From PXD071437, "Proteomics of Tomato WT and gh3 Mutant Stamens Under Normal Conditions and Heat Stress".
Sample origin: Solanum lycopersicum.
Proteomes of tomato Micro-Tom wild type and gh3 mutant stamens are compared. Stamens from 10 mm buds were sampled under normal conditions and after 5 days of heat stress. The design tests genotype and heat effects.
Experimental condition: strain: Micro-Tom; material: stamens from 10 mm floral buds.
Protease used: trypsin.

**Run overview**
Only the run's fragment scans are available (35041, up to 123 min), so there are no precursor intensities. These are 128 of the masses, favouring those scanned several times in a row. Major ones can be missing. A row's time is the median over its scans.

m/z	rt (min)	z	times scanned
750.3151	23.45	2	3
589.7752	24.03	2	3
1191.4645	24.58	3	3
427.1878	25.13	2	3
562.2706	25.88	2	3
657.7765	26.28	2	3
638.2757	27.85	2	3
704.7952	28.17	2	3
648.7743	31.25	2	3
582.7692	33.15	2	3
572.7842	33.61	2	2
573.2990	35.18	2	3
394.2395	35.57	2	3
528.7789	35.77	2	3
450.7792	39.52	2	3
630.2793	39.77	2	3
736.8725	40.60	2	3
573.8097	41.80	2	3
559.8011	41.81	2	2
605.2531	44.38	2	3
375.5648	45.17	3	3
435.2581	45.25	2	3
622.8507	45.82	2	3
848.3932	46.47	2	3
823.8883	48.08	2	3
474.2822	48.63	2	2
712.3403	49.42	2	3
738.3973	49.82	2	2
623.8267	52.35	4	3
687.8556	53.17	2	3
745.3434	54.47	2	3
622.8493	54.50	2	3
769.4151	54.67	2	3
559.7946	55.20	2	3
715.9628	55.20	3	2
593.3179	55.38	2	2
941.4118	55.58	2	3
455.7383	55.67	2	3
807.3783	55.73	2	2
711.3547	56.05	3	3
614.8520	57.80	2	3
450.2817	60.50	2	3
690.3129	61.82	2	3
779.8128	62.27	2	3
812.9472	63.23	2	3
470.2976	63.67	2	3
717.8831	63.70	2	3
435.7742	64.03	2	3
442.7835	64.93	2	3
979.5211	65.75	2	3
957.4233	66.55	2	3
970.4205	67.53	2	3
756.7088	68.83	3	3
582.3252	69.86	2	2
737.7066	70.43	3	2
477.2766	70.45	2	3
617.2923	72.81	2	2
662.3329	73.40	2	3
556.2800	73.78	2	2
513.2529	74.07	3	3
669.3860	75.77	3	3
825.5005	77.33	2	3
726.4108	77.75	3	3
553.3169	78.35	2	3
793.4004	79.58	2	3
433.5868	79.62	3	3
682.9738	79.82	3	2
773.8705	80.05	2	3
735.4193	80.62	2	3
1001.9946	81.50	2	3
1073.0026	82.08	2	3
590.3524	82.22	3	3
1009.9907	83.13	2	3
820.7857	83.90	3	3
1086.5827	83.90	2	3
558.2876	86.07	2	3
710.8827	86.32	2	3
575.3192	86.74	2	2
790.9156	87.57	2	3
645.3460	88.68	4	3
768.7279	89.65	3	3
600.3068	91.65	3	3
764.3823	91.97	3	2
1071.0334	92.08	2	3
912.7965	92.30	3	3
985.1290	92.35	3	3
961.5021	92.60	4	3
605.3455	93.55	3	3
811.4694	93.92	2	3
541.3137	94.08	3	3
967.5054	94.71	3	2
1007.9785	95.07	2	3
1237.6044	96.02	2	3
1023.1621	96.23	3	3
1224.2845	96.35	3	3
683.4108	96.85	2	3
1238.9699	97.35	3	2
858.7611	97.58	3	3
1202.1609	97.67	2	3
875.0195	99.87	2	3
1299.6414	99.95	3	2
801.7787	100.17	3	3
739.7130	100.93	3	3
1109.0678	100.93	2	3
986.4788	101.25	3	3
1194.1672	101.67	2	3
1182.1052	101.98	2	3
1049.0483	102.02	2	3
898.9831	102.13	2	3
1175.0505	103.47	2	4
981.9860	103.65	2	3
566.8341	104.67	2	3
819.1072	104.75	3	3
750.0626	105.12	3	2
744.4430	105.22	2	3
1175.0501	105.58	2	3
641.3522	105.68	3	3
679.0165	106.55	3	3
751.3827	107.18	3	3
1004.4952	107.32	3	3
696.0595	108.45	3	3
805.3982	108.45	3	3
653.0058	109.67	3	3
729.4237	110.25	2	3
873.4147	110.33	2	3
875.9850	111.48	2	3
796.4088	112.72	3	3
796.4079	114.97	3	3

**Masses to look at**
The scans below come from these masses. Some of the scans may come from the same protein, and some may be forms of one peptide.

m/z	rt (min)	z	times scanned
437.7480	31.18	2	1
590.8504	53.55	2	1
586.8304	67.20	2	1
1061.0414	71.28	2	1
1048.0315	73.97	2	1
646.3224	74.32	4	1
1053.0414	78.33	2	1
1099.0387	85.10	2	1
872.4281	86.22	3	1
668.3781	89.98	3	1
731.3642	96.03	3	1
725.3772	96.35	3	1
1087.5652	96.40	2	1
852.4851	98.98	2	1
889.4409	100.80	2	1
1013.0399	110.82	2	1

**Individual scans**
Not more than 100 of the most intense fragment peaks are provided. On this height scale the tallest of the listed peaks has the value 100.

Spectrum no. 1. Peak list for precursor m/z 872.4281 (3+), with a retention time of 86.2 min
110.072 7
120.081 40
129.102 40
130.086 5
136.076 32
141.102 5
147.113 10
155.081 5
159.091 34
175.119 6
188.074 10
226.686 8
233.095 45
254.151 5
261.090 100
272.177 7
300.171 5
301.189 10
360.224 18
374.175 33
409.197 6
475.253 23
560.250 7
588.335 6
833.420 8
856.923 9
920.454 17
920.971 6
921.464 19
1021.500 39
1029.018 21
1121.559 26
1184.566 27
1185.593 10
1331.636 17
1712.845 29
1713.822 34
ID: MELWTNKPGVQFYTSNMLDNVK, probability 99%
Peak labels:
120.08,immonium F
129.10,y1-H2O
130.09,y1-NH3
136.08,immonium Y
147.11,y1
155.08,PG internal
159.09,immonium W
233.10,a2
254.15,PGV internal
261.09,b2
272.18,LW-CO internal
300.17,LW internal
360.22,y3
374.18,b3
475.25,y4
560.25,b4
588.34,y5
833.42,y7
856.92,y15++
920.45,y8
920.97,y16++
921.46,y8 M+1
1021.50,y9
1121.56,y19++
1184.57,y10
1331.64,y11
1712.85,y15

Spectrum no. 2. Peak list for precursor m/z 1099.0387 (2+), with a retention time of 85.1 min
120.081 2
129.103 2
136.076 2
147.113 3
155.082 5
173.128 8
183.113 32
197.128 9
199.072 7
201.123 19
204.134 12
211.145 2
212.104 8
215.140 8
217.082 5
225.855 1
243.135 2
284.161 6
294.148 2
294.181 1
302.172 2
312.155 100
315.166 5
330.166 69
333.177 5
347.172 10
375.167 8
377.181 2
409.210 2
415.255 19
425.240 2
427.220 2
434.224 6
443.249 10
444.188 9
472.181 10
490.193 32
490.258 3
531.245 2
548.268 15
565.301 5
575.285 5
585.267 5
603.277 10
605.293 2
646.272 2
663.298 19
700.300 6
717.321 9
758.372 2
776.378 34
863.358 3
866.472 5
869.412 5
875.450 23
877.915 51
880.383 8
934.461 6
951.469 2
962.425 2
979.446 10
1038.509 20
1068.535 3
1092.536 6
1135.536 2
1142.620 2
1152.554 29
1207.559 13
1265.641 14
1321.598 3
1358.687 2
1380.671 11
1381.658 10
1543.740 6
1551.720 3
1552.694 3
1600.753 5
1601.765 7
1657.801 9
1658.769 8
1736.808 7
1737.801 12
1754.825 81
ID: LSEIPGGYDINYVLDNTEGK, probability 99%
Peak labels:
129.10,y1-H2O
136.08,immonium Y
147.11,y1
155.08,PG internal
173.13,a2
183.11,b2-H2O
199.07,SE-H2O internal
201.12,b2
204.13,y2
211.15,IP internal
212.10,PGG internal
215.14,EI-CO internal
217.08,SE internal
243.14,EI internal
302.17,a3
312.16,b3-H2O
315.17,y3-H2O
330.17,b3
333.18,y3
375.17,PGGY internal
377.18,NYV internal
415.26,a4
425.24,b4-H2O
427.22,SEIP internal
434.22,y4
443.25,b4
490.19,PGGYD internal
531.25,y5-NH3
548.27,y5
603.28,PGGYDI internal
646.27,y6-NH3
663.30,y6
758.37,y7-H2O
776.38,y7
869.41,y16-NH3++
875.45,y8
877.92,y16++
934.46,y17++
1038.51,y9
1135.54,y10-NH3
1152.55,y10
1265.64,y11
1380.67,y12
1543.74,y13
1600.75,y14
1601.77,y14 M+1
1736.81,y16-H2O
1737.80,y16-NH3
1754.83,y16

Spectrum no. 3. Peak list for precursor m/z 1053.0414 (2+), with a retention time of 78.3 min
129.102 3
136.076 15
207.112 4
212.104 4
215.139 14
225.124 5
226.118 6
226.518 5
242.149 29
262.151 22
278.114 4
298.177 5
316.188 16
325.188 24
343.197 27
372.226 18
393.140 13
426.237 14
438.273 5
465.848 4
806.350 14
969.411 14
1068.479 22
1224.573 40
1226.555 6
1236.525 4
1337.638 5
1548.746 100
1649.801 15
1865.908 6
ID: IQTLTPNIGVVYSGMGPDSR, probability 99%
Peak labels:
136.08,immonium Y
212.10,PN internal
215.14,TL internal
225.12,b2-NH3
242.15,b2
262.15,y2
298.18,TLT-H2O internal
316.19,TLT internal
325.19,b3-H2O
343.20,b3
426.24,LTPN internal
438.27,b4-H2O
806.35,y8
969.41,y9
1068.48,y10
1224.57,y12
1337.64,y13
1548.75,y15
1649.80,y16

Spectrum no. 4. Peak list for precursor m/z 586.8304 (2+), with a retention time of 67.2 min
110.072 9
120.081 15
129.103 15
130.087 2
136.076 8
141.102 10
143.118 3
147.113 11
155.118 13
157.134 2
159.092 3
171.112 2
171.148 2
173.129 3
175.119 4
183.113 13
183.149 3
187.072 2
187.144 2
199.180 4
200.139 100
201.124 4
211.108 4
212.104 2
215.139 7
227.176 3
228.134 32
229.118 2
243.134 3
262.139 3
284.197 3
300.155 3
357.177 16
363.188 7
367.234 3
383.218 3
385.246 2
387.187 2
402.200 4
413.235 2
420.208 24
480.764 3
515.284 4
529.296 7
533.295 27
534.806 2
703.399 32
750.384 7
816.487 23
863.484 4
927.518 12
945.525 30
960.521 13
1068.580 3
ID: NIEIGIIGTDK, probability 99%
Peak labels:
129.10,y1-H2O
130.09,y1-NH3
143.12,IG-CO internal
147.11,y1
171.11,IG internal
199.18,II-CO internal
200.14,a2
211.11,b2-NH3
215.14,IE-CO internal
227.18,II internal
228.13,b2
243.13,IE internal
262.14,y2
284.20,IGI internal
300.16,EIG internal
357.18,b3
363.19,y3
385.25,IIGT internal
387.19,IGTD internal
402.20,y4-H2O
420.21,y4
515.28,y5-H2O
533.30,y5
703.40,y7
816.49,y8
927.52,y9-H2O
945.53,y9

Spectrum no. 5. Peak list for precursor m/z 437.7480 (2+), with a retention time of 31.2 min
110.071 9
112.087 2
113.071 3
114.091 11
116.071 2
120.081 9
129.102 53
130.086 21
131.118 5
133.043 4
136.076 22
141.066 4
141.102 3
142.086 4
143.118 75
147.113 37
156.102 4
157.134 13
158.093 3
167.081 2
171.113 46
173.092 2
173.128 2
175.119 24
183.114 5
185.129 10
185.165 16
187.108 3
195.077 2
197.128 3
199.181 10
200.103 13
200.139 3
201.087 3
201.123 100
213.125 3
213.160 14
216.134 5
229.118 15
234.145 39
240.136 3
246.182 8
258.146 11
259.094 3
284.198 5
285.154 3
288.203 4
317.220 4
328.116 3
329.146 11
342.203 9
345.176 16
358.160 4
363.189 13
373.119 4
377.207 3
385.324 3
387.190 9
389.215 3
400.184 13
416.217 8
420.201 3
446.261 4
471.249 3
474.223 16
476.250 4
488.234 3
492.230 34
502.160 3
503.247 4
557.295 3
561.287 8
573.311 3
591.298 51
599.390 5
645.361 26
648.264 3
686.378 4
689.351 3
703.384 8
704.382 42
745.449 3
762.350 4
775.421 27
ID: VAIVEESK, probability 99%
Peak labels:
129.10,y1-H2O
130.09,y1-NH3
143.12,a2
147.11,y1
157.13,AI-CO internal
171.11,b2
185.13,AI internal
185.17,IV-CO internal
201.12,VE-CO internal
213.16,IV internal
216.13,y2-H2O
229.12,VE internal
234.15,y2
259.09,EE internal
284.20,b3
342.20,IVE internal
345.18,y3-H2O
358.16,VEE internal
363.19,y3
471.25,IVEE internal
474.22,y4-H2O
492.23,y4
591.30,y5
686.38,y6-H2O
704.38,y6
775.42,y7

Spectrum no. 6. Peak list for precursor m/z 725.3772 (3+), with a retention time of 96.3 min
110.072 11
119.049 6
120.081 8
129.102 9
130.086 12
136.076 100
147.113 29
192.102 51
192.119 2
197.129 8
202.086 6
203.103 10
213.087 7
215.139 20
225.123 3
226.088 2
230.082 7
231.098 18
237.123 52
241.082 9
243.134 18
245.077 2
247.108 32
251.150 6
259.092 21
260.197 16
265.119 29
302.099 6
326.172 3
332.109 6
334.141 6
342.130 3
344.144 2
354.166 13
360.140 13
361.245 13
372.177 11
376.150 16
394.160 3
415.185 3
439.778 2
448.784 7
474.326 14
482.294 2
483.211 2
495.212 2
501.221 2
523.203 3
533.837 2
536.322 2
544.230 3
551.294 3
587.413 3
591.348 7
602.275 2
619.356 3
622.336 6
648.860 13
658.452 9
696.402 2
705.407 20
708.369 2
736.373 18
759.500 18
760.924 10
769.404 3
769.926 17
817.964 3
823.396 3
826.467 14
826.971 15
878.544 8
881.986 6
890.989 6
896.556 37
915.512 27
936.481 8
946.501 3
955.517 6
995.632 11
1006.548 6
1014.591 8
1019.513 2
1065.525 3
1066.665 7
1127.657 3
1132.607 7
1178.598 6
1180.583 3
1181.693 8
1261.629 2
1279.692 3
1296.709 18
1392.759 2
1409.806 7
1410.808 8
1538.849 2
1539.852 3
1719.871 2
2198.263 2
ID: YTEELELDDAVHTAILTLK, probability 99%
Peak labels:
110.07,immonium H
129.10,y1-H2O
130.09,y1-NH3
136.08,immonium Y
147.11,y1
197.13,LT-H2O internal
203.10,TE-CO internal
213.09,TE-H2O internal
215.14,LT internal
225.12,EL-H2O internal
231.10,TE internal
237.12,a2
241.08,EE-H2O internal
243.13,EL internal
247.11,b2-H2O
259.09,EE internal
260.20,y2
265.12,b2
302.10,DDA internal
342.13,TEE-H2O internal
344.14,LDD internal
354.17,EEL-H2O internal
360.14,TEE internal
361.25,y3
372.18,EEL internal
376.15,b3-H2O
394.16,b3
415.19,LDDA internal
439.78,y8-H2O++
448.78,y8++
474.33,y4
495.21,a4
501.22,EELE internal
523.20,b4
533.84,y10++
587.41,y5
591.35,y11++
648.86,y12++
658.45,y6
696.40,y13-H2O++
705.41,y13++
759.50,y7
760.92,y14-H2O++
769.93,y14++
817.96,y15-NH3++
826.47,y15++
826.97,y15++ M+1
878.54,y8-H2O
881.99,y16-H2O++
890.99,y16++
896.56,y8
946.50,y17-H2O++
955.52,y17++
995.63,y9
1066.67,y10
1181.69,y11
1279.69,y12-NH3
1296.71,y12
1392.76,y13-NH3
1409.81,y13
1410.81,y13 M+1
1538.85,y14
1539.85,y14 M+1
Another precursor seems to contribute: HLVGGSANISDEIFGEFIVPEKAETLK [z=4] - b2 251.15, b6 551.29, b7 622.34, b8 736.37, y8 915.51, y9 1014.59

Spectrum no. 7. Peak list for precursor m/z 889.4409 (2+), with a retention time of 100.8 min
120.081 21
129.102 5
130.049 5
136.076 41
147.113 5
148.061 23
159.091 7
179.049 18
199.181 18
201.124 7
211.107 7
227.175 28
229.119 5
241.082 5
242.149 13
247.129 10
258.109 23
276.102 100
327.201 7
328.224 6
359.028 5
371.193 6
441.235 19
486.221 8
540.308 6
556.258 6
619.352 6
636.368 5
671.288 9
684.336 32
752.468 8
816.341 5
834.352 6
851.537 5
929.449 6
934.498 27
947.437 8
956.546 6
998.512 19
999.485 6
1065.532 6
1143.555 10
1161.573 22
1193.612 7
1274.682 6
ID: ILTPTEIDDYLQEVE, probability 90%
Peak labels:
130.05,y1-H2O
136.08,immonium Y
148.06,y1
199.18,a2
227.18,b2
229.12,y2-H2O
247.13,y2
328.22,b3
371.19,LQE internal
441.24,PTEI internal
486.22,y4-H2O
556.26,PTEID internal
671.29,PTEIDD internal
998.51,b9
1143.56,b10-H2O
1161.57,b10

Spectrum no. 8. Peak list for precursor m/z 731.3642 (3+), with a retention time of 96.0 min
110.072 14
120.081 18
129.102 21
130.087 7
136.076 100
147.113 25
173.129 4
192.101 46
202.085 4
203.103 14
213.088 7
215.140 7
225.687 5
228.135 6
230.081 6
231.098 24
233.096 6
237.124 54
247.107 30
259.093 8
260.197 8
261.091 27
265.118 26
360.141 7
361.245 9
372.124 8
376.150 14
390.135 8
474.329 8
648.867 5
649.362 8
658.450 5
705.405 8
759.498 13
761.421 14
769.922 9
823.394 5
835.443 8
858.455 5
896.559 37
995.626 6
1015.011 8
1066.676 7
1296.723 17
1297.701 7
ID: YTEEMELDDAVHTAILTLK, probability 99%
Peak labels:
110.07,immonium H
129.10,y1-H2O
130.09,y1-NH3
136.08,immonium Y
147.11,y1
203.10,TE-CO internal
213.09,TE-H2O internal
215.14,LT internal
231.10,TE internal
233.10,EM-CO internal
237.12,a2
247.11,b2-H2O
259.09,EE internal
260.20,y2
261.09,EM internal
265.12,b2
360.14,TEE internal
361.25,y3
372.12,EEM-H2O internal
376.15,b3-H2O
390.14,EEM internal
474.33,y4
648.87,y12++
658.45,y6
705.41,y13++
759.50,y7
769.92,y14++
835.44,y15++
896.56,y8
995.63,y9
1015.01,y18++
1296.72,y12

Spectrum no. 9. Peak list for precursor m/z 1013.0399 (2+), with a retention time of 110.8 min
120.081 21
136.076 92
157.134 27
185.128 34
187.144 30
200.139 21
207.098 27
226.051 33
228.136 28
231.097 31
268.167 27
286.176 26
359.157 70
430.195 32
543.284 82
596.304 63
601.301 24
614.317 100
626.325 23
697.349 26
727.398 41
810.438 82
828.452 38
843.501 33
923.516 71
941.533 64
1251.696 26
ID: AITEQALTLLQSYATTIST, probability 90%
Peak labels:
136.08,immonium Y
157.13,a2
185.13,b2
207.10,y2
231.10,TE internal
268.17,b3-H2O
286.18,b3
359.16,TEQ internal
430.20,TEQA internal
543.28,b5
596.30,b6-H2O
614.32,b6
727.40,b7
810.44,b8-H2O
828.45,b8
923.52,b9-H2O
941.53,b9
1251.70,b12-H2O

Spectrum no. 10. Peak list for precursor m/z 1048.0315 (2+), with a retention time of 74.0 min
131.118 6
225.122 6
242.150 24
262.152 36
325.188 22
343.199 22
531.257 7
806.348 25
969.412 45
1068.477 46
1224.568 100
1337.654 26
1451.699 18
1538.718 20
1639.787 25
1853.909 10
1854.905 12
ID: IQTLTSNIGVVYSGMGPDSR, probability 99%
Peak labels:
225.12,b2-NH3
242.15,b2
262.15,y2
325.19,b3-H2O
343.20,b3
531.26,y5
806.35,y8
969.41,y9
1068.48,y10
1224.57,y12
1337.65,y13
1451.70,y14
1538.72,y15
1639.79,y16
1853.91,y18
1854.91,y18 M+1

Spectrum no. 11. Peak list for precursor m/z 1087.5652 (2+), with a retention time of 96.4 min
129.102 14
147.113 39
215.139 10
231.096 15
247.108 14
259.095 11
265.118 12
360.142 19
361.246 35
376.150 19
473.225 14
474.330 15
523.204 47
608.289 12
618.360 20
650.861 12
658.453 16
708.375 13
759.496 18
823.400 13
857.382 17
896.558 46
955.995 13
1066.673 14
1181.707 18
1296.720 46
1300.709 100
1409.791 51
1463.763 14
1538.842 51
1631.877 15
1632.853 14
Same neutral mass as scan 6, at another charge and at about the same time. Shared peaks include that scan's y6, y7, y8, y10, y11, y12, y13 and y14.
ID: YTEELELDDAVHTAILTLK, probability 99%
Peak labels:
129.10,y1-H2O
147.11,y1
215.14,LT internal
231.10,TE internal
247.11,b2-H2O
259.10,EE internal
265.12,b2
360.14,TEE internal
361.25,y3
376.15,b3-H2O
473.23,TEEL internal
474.33,y4
523.20,b4
658.45,y6
759.50,y7
896.56,y8
1066.67,y10
1181.71,y11
1296.72,y12
1409.79,y13
1538.84,y14

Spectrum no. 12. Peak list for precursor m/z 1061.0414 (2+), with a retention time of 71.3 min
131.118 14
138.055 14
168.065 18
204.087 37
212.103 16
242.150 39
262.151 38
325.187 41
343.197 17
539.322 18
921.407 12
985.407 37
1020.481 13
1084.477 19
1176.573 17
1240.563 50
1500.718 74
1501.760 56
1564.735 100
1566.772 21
Against scan 3, this peptide measures about 16.00 Da heavier. The peaks in common include scan 3's b2, b3 and y2. Moved by the same mass: scan 3's y9 to 985.41, y10 to 1084.48, y12 to 1240.56, y15 to 1564.74.
ID: IQTLTPNIGVVYSGM(ox)GPDSR, probability 90%
Peak labels:
212.10,PN internal
242.15,b2
262.15,y2
325.19,b3-H2O
343.20,b3
539.32,b5-H2O
921.41,y9-CH4SO
985.41,y9
1020.48,y10-CH4SO
1084.48,y10
1240.56,y12
1564.74,y15

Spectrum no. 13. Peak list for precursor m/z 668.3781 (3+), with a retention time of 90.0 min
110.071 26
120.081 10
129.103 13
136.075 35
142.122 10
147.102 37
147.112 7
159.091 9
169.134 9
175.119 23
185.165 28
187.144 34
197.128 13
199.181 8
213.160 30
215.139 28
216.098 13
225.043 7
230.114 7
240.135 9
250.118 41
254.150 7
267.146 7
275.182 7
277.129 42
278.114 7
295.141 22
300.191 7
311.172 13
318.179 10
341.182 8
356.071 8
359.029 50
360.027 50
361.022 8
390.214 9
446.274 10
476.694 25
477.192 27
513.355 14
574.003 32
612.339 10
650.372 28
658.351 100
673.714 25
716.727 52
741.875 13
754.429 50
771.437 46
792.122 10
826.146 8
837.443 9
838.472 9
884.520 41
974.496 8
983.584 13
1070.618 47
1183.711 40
ID: ITNYGATVLSVILPDKNGK, probability 99%
Peak labels:
129.10,y1-H2O
136.08,immonium Y
147.11,y1
187.14,a2
197.13,b2-H2O
215.14,b2
230.11,GAT internal
300.19,VLS internal
311.17,b3-H2O
318.18,y3
341.18,PDK internal
446.27,y4
658.35,y6
771.44,y7
884.52,y8
983.58,y9
1070.62,y10
1183.71,y11

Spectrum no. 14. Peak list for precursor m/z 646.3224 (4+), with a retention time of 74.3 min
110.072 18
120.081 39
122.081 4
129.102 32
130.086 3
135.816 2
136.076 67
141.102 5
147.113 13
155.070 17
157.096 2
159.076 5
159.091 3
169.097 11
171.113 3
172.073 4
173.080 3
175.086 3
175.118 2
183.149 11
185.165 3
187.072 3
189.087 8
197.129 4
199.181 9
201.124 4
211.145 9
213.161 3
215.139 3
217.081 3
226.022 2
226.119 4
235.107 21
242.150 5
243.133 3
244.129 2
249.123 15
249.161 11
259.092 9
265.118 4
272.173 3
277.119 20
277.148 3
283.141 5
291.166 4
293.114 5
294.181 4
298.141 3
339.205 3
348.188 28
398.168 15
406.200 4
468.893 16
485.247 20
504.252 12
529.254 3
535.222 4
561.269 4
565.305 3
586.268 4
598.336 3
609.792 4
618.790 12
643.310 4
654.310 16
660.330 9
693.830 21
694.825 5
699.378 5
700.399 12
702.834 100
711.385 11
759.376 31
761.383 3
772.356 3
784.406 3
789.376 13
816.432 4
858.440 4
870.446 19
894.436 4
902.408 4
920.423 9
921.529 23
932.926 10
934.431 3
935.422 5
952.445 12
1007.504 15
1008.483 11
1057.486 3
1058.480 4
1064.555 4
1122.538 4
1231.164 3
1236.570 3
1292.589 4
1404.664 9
ID: FELNGVEYILPANDHGNTLHGGSK, probability 99%
Peak labels:
110.07,immonium H
120.08,immonium F
129.10,y1-H2O
130.09,y1-NH3
136.08,immonium Y
141.10,PA-CO internal
147.11,y1
157.10,GV internal
169.10,PA internal
172.07,NG internal
183.15,LP-CO internal
197.13,TL-H2O internal
211.15,LP internal
215.14,TL internal
243.13,EL internal
249.12,a2
265.12,EY-CO internal
277.12,b2
283.14,PAN internal
291.17,y3
293.11,EY internal
348.19,y4
398.17,PAND internal
406.20,EYI internal
468.89,y14+++
485.25,y5
504.25,b4
561.27,b5
598.34,y6
609.79,y12-H2O++
618.79,y12++
643.31,b6-NH3
654.31,y13++
660.33,b6
693.83,y14-H2O++
699.38,y7
702.83,y14++
759.38,y15++
761.38,a7
772.36,b7-NH3
789.38,b7
870.45,y9
934.43,b8-H2O
935.42,b8-NH3
952.45,b8
1007.50,y10
1122.54,y11
1236.57,y12
1404.66,y14

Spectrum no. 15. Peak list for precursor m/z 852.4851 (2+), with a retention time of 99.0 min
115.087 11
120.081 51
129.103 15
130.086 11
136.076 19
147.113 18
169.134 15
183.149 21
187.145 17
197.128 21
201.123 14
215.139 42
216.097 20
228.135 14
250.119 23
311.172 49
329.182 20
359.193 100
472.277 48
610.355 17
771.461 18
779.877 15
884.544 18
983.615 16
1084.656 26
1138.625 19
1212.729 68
Relative to scan 13, the neutral mass is about 299.16 Da lighter. Shared peaks include that scan's b2 and y1. Moved by the same mass: that scan's y6 to 359.19 (y3 here), y7 to 472.28 (y4 here), y10 to 771.46 (y7 here), y11 to 884.54 (y8 here).
ID: ITNYGATVLSVILPDK, probability 99%
Peak labels:
129.10,y1-H2O
130.09,y1-NH3
136.08,immonium Y
147.11,y1
187.15,a2
197.13,b2-H2O
201.12,TV internal
215.14,b2
216.10,TN internal
311.17,b3-H2O
329.18,b3
359.19,y3
472.28,y4
771.46,y7
884.54,y8
983.62,y9
1084.66,y10
1212.73,y12

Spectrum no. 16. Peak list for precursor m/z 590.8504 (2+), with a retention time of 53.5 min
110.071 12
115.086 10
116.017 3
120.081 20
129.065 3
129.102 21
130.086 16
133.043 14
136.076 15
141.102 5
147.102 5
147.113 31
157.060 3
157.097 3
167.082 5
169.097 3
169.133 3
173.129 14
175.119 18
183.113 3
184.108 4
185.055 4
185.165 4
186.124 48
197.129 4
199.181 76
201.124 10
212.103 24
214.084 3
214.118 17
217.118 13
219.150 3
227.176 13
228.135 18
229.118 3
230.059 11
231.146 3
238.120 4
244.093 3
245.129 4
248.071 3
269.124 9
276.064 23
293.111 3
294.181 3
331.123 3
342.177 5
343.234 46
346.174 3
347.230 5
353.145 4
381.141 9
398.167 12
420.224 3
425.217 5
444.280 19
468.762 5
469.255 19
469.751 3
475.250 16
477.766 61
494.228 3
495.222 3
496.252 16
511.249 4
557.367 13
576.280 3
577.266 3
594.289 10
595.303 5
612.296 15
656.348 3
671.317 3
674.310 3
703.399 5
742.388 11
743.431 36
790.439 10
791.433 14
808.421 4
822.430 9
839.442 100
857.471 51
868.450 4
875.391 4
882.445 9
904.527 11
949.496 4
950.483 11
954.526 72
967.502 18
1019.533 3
ID: LIPNGEITPVK, probability 99%
Peak labels:
129.10,y1-H2O
130.09,y1-NH3
147.11,y1
199.18,a2
227.18,b2
269.12,PNG internal
343.23,y3
398.17,PNGE internal
444.28,y4
468.76,y9-H2O++
469.26,y9-NH3++
477.77,y9++
511.25,PNGEI internal
557.37,y5
612.30,PNGEIT internal
743.43,y7
857.47,y8
954.53,y9

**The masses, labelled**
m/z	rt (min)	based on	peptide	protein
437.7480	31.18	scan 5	VAIVEESK	Aldose 1-epimerase (A0A3Q7FPQ1)
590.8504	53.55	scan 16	LIPNGEITPVK	Aldose 1-epimerase (A0A3Q7FPQ1)
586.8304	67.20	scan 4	NIEIGIIGTDK	Proteasome subunit alpha type (A0A3Q7HFZ1)
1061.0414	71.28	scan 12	IQTLTPNIGVVYSGM(ox)GPDSR	a variant or close relative of Proteasome subunit alpha type (A0A3Q7HFZ1)
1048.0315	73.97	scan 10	IQTLTSNIGVVYSGMGPDSR	Proteasome subunit alpha type (A0A3Q7HFZ1)
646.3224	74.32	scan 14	FELNGVEYILPANDHGNTLHGGSK	Aldose 1-epimerase (A0A3Q7FPQ1)
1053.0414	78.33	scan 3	IQTLTPNIGVVYSGMGPDSR	a variant or close relative of Proteasome subunit alpha type (A0A3Q7HFZ1)
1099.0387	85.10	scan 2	LSEIPGGYDINYVLDNTEGK	Aldose 1-epimerase (A0A3Q7FPQ1)
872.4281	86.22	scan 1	MELWTNKPGVQFYTSNMLDNVK	Aldose 1-epimerase (A0A3Q7FPQ1)
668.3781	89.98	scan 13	ITNYGATVLSVILPDKNGK	Aldose 1-epimerase (A0A3Q7FPQ1)
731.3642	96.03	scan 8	YTEEMELDDAVHTAILTLK	Proteasome subunit alpha type (A0A3Q7HFZ1)
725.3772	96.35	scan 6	YTEELELDDAVHTAILTLK	a variant or close relative of Proteasome subunit alpha type (A0A3Q7HFZ1)
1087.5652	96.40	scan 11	YTEELELDDAVHTAILTLK	a variant or close relative of Proteasome subunit alpha type (A0A3Q7HFZ1)
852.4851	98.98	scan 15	ITNYGATVLSVILPDK	Aldose 1-epimerase (A0A3Q7FPQ1)
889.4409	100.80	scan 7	ILTPTEIDDYLQEVE	Proteasome subunit alpha type (A0A3Q7HFZ1)
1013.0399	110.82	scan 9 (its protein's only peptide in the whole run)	AITEQALTLLQSYATTIST	Uncharacterized protein (A0A3Q7GX72) (rests on one peptide)

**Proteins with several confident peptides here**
- Scans 1, 2, 5, 13, 14, 15 and 16: 7 peptides of Aldose 1-epimerase (LOC101249166, A0A3Q7FPQ1). These scans cover residues 42-60, 97-120, 221-231, 247-266, 271-278 and 283-304 of its 355 residues.
- Scans 3, 4, 6, 7, 8, 10, 11 and 12: 6 peptides of Proteasome subunit alpha type (LOC101247839, A0A3Q7HFZ1) or of its close relatives.